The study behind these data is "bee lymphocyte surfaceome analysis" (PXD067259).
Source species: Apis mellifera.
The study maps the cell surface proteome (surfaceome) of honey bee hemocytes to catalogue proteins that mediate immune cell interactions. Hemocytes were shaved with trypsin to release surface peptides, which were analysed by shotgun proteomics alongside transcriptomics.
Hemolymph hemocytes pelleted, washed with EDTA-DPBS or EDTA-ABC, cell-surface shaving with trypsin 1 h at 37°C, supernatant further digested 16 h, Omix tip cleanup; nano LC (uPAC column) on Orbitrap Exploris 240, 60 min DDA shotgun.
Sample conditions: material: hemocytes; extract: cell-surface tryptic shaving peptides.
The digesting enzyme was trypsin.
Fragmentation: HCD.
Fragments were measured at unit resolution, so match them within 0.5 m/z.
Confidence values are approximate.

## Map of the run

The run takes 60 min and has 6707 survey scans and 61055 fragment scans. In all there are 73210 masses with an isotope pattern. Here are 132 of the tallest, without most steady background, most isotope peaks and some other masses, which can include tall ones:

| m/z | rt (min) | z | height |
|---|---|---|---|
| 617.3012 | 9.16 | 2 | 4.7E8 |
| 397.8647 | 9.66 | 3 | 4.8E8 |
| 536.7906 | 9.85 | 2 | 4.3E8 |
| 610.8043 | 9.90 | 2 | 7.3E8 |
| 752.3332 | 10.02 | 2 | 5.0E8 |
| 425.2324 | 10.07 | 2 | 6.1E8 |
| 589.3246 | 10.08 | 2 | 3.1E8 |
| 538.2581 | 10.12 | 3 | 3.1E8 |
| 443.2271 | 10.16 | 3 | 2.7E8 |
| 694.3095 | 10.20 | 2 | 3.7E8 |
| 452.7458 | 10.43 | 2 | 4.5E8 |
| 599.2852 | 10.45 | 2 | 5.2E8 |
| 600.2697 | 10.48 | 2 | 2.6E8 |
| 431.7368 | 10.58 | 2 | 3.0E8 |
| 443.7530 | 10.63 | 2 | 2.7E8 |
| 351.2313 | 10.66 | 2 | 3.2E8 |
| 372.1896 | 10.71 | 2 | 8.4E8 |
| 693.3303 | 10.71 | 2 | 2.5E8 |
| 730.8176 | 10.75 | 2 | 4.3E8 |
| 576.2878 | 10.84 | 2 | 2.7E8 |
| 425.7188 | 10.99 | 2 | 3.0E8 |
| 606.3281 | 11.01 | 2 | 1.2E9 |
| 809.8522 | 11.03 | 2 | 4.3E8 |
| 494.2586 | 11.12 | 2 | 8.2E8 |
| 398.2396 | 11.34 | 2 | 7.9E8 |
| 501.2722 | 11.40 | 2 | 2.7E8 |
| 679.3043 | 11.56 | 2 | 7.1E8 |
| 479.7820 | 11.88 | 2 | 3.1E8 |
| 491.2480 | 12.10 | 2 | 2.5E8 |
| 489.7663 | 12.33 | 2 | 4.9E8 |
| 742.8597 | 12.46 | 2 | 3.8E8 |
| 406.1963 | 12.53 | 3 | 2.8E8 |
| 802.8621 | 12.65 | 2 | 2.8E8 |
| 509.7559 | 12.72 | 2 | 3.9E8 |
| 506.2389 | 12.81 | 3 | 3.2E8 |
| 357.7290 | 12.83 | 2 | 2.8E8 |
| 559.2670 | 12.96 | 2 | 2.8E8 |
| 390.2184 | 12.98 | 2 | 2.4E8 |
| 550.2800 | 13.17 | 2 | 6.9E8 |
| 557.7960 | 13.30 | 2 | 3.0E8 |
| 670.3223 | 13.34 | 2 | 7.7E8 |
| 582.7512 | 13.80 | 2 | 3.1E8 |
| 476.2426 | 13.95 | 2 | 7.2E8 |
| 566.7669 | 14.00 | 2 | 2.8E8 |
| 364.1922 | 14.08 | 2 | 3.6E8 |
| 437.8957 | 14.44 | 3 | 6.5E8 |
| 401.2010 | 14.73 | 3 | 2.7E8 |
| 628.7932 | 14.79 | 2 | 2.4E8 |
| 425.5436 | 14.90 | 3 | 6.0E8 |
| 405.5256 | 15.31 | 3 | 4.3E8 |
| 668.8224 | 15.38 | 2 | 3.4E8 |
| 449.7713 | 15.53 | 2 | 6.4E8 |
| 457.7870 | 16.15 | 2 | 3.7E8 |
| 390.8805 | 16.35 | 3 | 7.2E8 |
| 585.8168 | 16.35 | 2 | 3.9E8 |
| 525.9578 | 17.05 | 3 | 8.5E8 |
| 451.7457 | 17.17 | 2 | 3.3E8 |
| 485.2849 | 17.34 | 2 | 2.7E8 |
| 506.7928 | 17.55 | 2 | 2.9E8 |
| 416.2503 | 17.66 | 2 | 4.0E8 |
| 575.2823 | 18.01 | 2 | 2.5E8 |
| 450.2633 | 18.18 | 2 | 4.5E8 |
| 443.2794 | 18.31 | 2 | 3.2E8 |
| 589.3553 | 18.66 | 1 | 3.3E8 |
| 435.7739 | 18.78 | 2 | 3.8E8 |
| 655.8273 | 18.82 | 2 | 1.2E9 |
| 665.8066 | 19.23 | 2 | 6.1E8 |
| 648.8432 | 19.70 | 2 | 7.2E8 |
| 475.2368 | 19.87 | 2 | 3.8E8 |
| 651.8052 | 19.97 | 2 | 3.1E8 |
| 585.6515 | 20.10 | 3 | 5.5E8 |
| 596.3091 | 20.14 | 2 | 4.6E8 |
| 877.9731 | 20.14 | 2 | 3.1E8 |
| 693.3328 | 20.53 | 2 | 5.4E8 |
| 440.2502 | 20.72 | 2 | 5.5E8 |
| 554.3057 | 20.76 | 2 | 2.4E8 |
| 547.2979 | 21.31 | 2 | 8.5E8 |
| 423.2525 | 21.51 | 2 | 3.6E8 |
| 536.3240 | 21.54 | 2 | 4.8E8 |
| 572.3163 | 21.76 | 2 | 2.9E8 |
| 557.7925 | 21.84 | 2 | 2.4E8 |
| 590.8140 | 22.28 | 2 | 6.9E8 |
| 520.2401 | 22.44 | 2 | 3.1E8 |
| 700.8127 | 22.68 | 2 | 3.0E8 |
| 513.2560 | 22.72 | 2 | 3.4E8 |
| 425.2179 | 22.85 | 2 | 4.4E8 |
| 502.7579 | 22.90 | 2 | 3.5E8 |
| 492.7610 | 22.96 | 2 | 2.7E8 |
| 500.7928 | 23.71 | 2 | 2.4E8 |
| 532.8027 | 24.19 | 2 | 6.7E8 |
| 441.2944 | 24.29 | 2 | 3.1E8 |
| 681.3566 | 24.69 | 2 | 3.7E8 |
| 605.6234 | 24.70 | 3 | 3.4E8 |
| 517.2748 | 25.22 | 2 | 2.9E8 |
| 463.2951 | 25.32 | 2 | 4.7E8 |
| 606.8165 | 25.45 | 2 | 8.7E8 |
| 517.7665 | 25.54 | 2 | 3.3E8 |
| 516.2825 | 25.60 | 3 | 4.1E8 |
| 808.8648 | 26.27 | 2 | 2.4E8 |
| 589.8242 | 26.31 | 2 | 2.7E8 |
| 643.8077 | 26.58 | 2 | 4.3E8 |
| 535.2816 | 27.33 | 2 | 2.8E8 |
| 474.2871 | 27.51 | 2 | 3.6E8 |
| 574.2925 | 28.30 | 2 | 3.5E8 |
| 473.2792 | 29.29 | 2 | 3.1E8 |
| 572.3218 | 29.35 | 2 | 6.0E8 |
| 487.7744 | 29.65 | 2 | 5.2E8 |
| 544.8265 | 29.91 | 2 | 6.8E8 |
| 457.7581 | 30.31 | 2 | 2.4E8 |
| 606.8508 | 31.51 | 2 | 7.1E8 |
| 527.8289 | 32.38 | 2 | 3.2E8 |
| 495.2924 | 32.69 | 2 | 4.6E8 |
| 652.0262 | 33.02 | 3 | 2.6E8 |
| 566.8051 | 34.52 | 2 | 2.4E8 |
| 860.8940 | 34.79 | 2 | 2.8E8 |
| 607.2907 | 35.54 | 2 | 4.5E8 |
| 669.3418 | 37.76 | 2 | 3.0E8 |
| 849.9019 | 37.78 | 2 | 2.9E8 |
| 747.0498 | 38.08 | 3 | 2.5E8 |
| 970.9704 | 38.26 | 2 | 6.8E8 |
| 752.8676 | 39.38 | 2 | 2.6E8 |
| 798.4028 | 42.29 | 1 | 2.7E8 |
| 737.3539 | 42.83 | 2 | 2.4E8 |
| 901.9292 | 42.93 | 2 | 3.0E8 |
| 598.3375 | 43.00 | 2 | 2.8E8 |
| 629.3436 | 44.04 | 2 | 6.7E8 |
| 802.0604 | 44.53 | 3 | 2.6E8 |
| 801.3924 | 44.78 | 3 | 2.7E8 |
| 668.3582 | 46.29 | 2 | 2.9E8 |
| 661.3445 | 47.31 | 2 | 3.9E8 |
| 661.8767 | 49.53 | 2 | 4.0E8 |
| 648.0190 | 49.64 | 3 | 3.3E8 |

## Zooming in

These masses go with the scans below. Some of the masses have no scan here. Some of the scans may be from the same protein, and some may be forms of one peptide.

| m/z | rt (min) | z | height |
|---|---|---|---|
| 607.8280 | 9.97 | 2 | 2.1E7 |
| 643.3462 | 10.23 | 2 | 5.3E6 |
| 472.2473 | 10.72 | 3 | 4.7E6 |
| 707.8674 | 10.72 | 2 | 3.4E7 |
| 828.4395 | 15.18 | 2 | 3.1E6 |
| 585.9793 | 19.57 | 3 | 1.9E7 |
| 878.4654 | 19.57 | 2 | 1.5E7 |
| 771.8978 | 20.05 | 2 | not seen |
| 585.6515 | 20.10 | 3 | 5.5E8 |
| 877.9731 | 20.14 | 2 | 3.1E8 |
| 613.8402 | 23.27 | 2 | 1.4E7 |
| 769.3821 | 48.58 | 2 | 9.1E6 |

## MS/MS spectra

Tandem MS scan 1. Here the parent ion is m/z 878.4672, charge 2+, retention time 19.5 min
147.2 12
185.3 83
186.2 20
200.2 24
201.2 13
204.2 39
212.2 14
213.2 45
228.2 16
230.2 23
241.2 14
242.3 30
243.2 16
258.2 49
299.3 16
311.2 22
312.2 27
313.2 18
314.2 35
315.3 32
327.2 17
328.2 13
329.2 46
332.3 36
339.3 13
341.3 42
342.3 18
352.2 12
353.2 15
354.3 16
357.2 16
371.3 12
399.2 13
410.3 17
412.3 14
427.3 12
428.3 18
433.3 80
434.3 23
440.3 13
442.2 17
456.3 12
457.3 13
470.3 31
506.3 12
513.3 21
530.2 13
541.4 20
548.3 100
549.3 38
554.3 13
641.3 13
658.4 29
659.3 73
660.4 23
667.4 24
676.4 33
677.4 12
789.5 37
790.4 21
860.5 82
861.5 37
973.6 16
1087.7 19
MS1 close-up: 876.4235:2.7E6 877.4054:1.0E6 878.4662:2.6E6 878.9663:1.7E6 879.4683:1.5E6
Matched peaks: y1 (147.2), y2 (204.2), y3 (332.3), y4 (433.3), y5 (548.3), y6 (676.4), y7 (789.5), y8 (860.5), y9 (973.6), y10 (1087.7), b2 (213.2), b3 (341.3), b4 (470.3), b5 (541.4), y3-H2O (314.2), y6-H2O (658.4), y6-NH3 (659.3), a2 (185.3), a4 (442.2), a5 (513.3), y4 isotope (434.3), y5 isotope (549.3), y6-NH3 isotope (660.4), y6 isotope (677.4), y7 isotope (790.4), y8 isotope (861.5)
Putative peptide: VIQEAQNIAIQN[+0.9840]TQGK 95%

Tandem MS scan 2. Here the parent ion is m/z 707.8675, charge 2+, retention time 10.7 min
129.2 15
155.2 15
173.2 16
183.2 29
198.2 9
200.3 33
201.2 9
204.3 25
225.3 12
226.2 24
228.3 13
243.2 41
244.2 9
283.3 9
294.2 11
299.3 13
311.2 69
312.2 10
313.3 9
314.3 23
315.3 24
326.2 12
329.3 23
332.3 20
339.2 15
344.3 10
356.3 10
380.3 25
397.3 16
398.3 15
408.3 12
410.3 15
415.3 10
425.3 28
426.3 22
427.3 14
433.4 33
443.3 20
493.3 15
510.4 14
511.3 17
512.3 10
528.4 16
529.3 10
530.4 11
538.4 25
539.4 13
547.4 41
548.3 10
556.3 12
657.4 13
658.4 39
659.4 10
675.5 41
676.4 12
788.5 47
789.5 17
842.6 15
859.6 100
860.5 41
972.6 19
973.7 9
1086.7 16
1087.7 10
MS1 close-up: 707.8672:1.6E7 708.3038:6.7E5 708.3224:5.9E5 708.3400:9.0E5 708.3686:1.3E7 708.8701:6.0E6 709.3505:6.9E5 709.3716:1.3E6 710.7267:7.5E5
Compared with scan 1, this peptide measures about 341.20 Da lighter. Recurring here: that scan's y2, y3 and y4.
Matched peaks: y2 (204.3), y3 (332.3), y4 (433.4), y5 (547.4), y6 (675.5), y7 (788.5), y8 (859.6), y9 (972.6), y10 (1086.7), b2 (201.2), b3 (329.3), b4 (443.3), b5 (556.3), y1-H2O (129.2), y3-H2O (314.3), y5-NH3 (530.4), y6-H2O (657.4), y6-NH3 (658.4), y8-NH3 (842.6), b2-H2O (183.2), b3-H2O (311.2), b4-H2O (425.3), b5-H2O (538.4), a2 (173.2), a5 (528.4), a4 or y4-H2O (415.3), y5 isotope (548.3), y6-NH3 isotope (659.4), y6 isotope (676.4), y7 isotope (789.5), y8 isotope (860.5), y9 isotope (973.7), y10 isotope (1087.7)
Putative peptide: EAQNIAIQNTQGK 99%

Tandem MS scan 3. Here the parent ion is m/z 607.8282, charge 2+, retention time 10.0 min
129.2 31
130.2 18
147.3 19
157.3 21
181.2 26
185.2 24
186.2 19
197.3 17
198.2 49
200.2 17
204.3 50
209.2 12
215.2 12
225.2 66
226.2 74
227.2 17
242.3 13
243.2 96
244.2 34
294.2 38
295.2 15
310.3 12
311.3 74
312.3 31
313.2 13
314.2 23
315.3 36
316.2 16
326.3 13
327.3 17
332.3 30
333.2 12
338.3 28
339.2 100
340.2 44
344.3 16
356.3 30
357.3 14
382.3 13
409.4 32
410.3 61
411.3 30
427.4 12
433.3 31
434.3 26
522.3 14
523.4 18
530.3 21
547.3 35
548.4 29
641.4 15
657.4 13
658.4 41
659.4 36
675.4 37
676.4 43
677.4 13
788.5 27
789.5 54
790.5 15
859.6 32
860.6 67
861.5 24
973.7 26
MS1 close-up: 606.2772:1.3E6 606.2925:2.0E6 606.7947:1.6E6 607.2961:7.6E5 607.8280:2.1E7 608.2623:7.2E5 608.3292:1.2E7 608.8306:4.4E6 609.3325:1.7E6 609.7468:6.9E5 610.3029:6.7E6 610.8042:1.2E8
Relative to scan 2, the neutral mass is about 200.08 Da lighter. Recurring here: that scan's y2, y3, y4, y5, y6, y7 and y8. Shifted by that mass: that scan's b4 to 243.2 (b2 here), b5 to 356.3 (b3 here).
Matched peaks: y1 (147.3), y2 (204.3), y3 (332.3), y4 (433.3), y5 (547.3), y6 (675.4), y7 (788.5), y8 (859.6), b2 (243.2), b3 (356.3), b4 (427.4), y1-H2O (129.2), y3-H2O (314.2), y5-NH3 (530.3), y6-H2O (657.4), b2-H2O (225.2), b3-NH3 (339.2), b4-H2O (409.4), b4-NH3 (410.3), b5-H2O (522.3), b5-NH3 (523.4), a2 (215.2), b3-H2O or y6(2+) (338.3)
Putative peptide: QNIAIQNTQGK 99%

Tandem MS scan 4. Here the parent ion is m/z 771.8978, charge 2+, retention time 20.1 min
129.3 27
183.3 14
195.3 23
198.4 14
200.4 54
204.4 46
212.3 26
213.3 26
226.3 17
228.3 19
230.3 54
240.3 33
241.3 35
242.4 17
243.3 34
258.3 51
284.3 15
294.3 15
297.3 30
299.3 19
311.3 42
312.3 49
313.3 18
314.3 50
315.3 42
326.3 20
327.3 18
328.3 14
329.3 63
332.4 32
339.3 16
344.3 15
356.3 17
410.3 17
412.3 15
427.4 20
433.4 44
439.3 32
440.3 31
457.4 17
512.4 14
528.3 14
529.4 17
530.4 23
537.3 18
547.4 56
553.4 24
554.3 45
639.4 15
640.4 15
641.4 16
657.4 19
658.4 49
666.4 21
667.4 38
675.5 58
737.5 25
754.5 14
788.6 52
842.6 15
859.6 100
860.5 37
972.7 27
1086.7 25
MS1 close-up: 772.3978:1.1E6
Compared with scan 2, this peptide measures about 128.06 Da heavier. The peaks in common include scan 2's y3, y4, y5, y6, y7, y8, y9 and y10. Moved by the same mass: scan 2's b2 to 329.3 (b3 here), b3 to 457.4 (b4 here).
Matched peaks: y2 (204.4), y3 (332.4), y4 (433.4), y5 (547.4), y6 (675.5), y7 (788.6), y8 (859.6), y9 (972.7), y10 (1086.7), b2 (258.3), b3 (329.3), b4 (457.4), y3-H2O (314.3), y5-H2O (529.4), y5-NH3 (530.4), y8-NH3 (842.6), b2-H2O (240.3), b2-NH3 (241.3), b3-H2O (311.3), b3-NH3 (312.3), b4-H2O (439.3), b5-H2O (553.4), b5-NH3 (554.3), b6-H2O (666.4), b6-NH3 (667.4), b7-H2O (737.5), a2 (230.3), y8 isotope (860.5)
Putative peptide: QEAQNIAIQNTQGK 99%

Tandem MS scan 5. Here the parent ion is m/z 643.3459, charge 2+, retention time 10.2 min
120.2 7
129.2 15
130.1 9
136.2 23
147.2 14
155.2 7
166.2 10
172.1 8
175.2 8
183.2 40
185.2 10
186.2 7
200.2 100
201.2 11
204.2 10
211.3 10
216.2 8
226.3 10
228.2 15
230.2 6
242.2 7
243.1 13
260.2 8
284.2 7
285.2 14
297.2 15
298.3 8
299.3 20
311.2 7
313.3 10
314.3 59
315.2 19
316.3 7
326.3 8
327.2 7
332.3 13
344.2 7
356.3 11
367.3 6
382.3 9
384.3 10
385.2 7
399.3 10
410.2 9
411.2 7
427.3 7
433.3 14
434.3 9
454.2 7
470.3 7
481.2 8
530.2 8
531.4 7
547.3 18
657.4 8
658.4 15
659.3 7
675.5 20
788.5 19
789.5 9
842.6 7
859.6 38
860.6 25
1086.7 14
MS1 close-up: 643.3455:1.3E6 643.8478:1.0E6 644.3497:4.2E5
Compared with scan 3, this peptide measures about 71.04 Da heavier. Recurring here: scan 3's y1, y2, y3, y4, y5, y6, y7 and y8. Shifted by that mass: that scan's b2 to 314.3 (b3 here), b3 to 427.3 (b4 here).
Matched peaks: y1 (147.2), y2 (204.2), y3 (332.3), y4 (433.3), y5 (547.3), y6 (675.5), y7 (788.5), y8 (859.6), y10 (1086.7), b2 (200.2), b3 (314.3), b4 (427.3), y1-H2O (129.2), y6-H2O (657.4), y6-NH3 (658.4), y8-NH3 (842.6), b2-NH3 (183.2), b3-NH3 (297.2), b4-NH3 (410.2), a2 (172.1), a4 (399.3), a5 (470.3), y6-NH3 isotope (659.3), y7 isotope (789.5), y8 isotope (860.6)
Putative peptide: AQNIAIQNTQGK 99%

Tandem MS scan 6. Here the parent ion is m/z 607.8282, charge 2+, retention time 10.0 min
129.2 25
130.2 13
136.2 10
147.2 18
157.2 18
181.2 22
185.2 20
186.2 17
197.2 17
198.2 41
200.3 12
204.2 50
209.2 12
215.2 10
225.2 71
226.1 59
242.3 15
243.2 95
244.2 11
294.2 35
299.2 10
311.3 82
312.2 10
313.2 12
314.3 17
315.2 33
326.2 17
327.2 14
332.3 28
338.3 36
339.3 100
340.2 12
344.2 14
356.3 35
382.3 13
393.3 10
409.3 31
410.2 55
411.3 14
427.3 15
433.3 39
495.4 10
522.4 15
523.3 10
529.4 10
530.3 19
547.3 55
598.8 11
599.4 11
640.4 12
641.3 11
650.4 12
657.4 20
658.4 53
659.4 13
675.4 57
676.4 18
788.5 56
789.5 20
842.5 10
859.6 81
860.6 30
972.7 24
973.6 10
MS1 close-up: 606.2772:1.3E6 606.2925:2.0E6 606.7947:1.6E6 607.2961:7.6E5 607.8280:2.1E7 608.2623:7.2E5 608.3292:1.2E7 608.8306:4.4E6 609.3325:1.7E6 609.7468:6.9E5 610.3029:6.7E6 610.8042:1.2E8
Same precursor as scan 3 and at about the same time. Recurring here: scan 3's y1, y2, y3, y4, y5, y6, y7 and y8.
Matched peaks: y1 (147.2), y2 (204.2), y3 (332.3), y4 (433.3), y5 (547.3), y6 (675.4), y7 (788.5), y8 (859.6), y9 (972.7), b2 (243.2), b3 (356.3), b4 (427.3), y1-H2O (129.2), y3-H2O (314.3), y5-H2O (529.4), y5-NH3 (530.3), y6-H2O (657.4), y8-NH3 (842.5), b2-H2O (225.2), b3-NH3 (339.3), b4-H2O (409.3), b4-NH3 (410.2), b5-H2O (522.4), b6-H2O (650.4), a2 (215.2), b3-H2O or y6(2+) (338.3), p-H2O(2+) (598.8), b4-NH3 isotope (411.3), y6 isotope (676.4), y7 isotope (789.5), y8 isotope (860.6), y9 isotope (973.6)
Putative peptide: QNIAIQNTQGK 99%

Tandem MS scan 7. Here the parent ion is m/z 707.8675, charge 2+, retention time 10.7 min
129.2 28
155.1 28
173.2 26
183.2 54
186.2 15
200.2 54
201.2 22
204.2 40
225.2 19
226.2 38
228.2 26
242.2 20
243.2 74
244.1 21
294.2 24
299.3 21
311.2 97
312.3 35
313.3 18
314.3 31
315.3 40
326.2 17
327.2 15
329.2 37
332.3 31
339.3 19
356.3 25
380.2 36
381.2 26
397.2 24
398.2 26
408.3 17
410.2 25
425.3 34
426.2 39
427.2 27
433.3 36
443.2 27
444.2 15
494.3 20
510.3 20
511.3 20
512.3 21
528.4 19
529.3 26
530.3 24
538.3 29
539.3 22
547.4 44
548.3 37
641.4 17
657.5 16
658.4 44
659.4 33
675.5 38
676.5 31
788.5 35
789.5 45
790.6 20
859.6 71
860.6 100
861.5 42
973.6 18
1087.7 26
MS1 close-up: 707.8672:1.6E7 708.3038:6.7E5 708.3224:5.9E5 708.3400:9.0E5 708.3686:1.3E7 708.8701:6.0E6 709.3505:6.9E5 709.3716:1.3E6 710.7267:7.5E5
Same precursor as scan 2 and at about the same time. Shared peaks include that scan's b4, y2, y3, y4, y5, y6, y7 and y8.
Matched peaks: y2 (204.2), y3 (332.3), y4 (433.3), y5 (547.4), y6 (675.5), y7 (788.5), y8 (859.6), b2 (201.2), b3 (329.2), b4 (443.2), y1-H2O (129.2), y2-H2O (186.2), y3-H2O (314.3), y5-H2O (529.3), y6-H2O (657.5), b2-H2O (183.2), b3-H2O (311.2), b4-H2O (425.3), b4-NH3 (426.2), b5-H2O (538.3), a2 (173.2), a5 (528.4)
Putative peptide: EAQNIAIQNTQGK 99%

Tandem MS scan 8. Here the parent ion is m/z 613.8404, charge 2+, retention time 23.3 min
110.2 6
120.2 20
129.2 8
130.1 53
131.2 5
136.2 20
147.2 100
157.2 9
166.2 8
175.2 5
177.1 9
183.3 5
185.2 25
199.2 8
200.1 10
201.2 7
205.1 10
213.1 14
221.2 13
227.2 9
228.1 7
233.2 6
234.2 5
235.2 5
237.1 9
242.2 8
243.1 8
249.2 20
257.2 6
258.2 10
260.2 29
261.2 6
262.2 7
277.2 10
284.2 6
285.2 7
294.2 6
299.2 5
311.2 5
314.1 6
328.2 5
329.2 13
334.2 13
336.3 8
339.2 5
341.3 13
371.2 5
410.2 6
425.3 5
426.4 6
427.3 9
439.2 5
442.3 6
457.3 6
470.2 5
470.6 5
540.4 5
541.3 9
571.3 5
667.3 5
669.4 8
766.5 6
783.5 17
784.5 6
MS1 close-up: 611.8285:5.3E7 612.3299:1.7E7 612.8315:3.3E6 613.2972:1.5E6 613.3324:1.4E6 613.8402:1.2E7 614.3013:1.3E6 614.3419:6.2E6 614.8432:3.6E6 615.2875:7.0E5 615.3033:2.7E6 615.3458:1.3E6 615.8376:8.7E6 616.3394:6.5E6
Relative to scan 1, this peptide measures about 529.25 Da lighter. The peaks in common include that scan's b2, b3 and b5. Moved by the same mass: scan 1's y6 to 147.2 (y1 here), y7 to 260.2 (y2 here).
Matched peaks: y1 (147.2), y2 (260.2), b2 (213.1), b3 (341.3), b5 (541.3), b6 (669.4), b7 (783.5), y1-H2O (129.2), y1-NH3 (130.1), y2-H2O (242.2), y4-H2O (426.4), y4-NH3 (427.3), y5-H2O (540.4), b7-NH3 (766.5), a2 (185.2), a4 (442.3), b7 isotope (784.5)
Putative peptide: VIQEAQNIAIQ 99%

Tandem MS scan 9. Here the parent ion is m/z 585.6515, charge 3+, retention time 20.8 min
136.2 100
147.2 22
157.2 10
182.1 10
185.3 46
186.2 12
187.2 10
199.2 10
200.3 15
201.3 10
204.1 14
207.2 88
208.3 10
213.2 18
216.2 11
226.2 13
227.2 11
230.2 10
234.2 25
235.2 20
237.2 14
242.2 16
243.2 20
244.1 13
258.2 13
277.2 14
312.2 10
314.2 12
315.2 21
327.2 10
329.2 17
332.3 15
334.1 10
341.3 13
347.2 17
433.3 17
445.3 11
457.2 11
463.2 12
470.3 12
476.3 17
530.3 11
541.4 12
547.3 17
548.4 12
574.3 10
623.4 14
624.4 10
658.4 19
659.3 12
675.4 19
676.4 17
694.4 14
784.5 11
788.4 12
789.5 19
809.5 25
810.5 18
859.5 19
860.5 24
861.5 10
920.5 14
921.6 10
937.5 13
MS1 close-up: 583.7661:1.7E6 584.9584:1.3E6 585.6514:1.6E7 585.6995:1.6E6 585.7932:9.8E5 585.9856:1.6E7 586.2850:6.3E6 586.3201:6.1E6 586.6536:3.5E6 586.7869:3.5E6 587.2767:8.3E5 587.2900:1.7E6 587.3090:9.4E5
Compared with scan 1, the neutral mass is about 0.99 Da lighter. Recurring here: scan 1's b2, b3, b4, b5, y1, y2, y3 and y4.
Matched peaks: y1 (147.2), y2 (204.1), y3 (332.3), y4 (433.3), y5 (547.3), y6 (675.4), y7 (788.4), y8 (859.5), b2 (213.2), b3 (341.3), b4 (470.3), b5 (541.4), y3-H2O (314.2), y3-NH3 (315.2), y5-NH3 (530.3), y6-NH3 (658.4), a2 (185.3)
Putative peptide: VIQEAQNIAIQNTQGK 99%

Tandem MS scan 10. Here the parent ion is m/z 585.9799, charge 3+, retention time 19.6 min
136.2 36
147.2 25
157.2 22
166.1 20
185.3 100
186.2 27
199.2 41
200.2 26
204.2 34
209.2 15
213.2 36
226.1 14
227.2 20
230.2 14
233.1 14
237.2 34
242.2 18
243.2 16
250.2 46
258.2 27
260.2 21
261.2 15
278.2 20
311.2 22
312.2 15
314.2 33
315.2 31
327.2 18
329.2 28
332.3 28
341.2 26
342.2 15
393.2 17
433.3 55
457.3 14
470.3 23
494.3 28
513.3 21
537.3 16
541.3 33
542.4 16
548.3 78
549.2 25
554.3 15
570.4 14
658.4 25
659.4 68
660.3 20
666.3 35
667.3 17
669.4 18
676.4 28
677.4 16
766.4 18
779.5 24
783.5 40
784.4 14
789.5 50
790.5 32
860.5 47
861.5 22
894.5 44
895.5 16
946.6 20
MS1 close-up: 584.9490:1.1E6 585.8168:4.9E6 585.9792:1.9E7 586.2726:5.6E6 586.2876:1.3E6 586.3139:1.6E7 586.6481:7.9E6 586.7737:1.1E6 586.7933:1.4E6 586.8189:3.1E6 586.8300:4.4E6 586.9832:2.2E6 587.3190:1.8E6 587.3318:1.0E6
Same neutral mass as scan 1, at another charge and at about the same time. Recurring here: that scan's y1, y2, y3, y4, y5, y6, y7 and y8.
Matched peaks: y1 (147.2), y2 (204.2), y3 (332.3), y4 (433.3), y5 (548.3), y6 (676.4), y7 (789.5), y8 (860.5), b2 (213.2), b3 (341.2), b4 (470.3), b6 (669.4), b7 (783.5), y3-H2O (314.2), y6-H2O (658.4), y6-NH3 (659.4), b7-NH3 (766.4), a2 (185.3), a5 (513.3), b5 or b10(2+) (541.3), y5 isotope (549.2), y6-NH3 isotope (660.3), y6 isotope (677.4), b7 isotope (784.4), y7 isotope (790.5), y8 isotope (861.5)
Putative peptide: VIQEAQNIAIQN[+0.9840]TQGK 98%

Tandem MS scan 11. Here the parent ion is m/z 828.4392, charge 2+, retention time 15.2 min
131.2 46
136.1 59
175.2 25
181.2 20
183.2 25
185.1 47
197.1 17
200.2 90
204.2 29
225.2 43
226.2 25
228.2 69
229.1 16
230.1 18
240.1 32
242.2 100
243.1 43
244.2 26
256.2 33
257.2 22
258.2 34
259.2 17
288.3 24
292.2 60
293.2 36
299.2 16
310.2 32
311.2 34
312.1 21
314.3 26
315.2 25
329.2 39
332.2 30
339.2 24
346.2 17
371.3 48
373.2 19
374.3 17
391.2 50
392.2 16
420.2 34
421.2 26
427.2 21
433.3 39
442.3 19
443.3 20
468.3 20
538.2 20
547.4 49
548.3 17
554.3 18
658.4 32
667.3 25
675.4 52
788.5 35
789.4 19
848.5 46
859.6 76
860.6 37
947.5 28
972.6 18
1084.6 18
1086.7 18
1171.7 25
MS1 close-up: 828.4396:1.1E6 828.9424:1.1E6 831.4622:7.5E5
Relative to scan 9, the neutral mass is about 99.07 Da lighter. Recurring here: scan 9's y2, y3, y4, y5, y6, y7 and y8. Shifted by that mass: that scan's b3 to 242.2 (b2 here), b4 to 371.3 (b3 here), b5 to 442.3 (b4 here).
Matched peaks: y2 (204.2), y3 (332.2), y4 (433.3), y5 (547.4), y6 (675.4), y7 (788.5), y8 (859.6), y9 (972.6), y10 (1086.7), b2 (242.2), b3 (371.3), b4 (442.3), y3-H2O (314.3), b2-NH3 (225.2), b6-NH3 (667.3), y5 isotope (548.3), y7 isotope (789.4), y8 isotope (860.6)
Putative peptide: IQEAQNIAIQNTQGK 99%

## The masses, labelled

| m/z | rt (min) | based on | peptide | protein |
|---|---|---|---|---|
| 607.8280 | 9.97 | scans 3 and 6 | QNIAIQNTQGK | Hex110 |
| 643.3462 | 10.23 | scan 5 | AQNIAIQNTQGK | Hex110 |
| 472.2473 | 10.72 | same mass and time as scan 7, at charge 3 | EAQNIAIQNTQGK | Hex110 |
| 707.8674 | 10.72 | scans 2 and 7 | EAQNIAIQNTQGK | Hex110 |
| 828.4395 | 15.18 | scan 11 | IQEAQNIAIQNTQGK | Hex110 |
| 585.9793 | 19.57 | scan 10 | VIQEAQNIAIQN[+0.9840]TQGK | Hex110 |
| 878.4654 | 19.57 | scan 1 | VIQEAQNIAIQN[+0.9840]TQGK | Hex110 |
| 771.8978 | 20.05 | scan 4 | QEAQNIAIQNTQGK | Hex110 |
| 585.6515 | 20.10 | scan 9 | VIQEAQNIAIQNTQGK | Hex110 |
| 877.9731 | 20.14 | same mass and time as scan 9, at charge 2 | VIQEAQNIAIQNTQGK | Hex110 |
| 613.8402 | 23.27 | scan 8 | VIQEAQNIAIQ | Hex110 |
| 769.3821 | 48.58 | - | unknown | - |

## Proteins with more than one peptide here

- Scans 1, 2, 3, 4, 5, 6, 7, 8, 9, 10 and 11: 7 peptides of Hexamerin 110 (Hex110, A0A7M6UMR7). These scans cover residues 171-186 of its 1010 residues.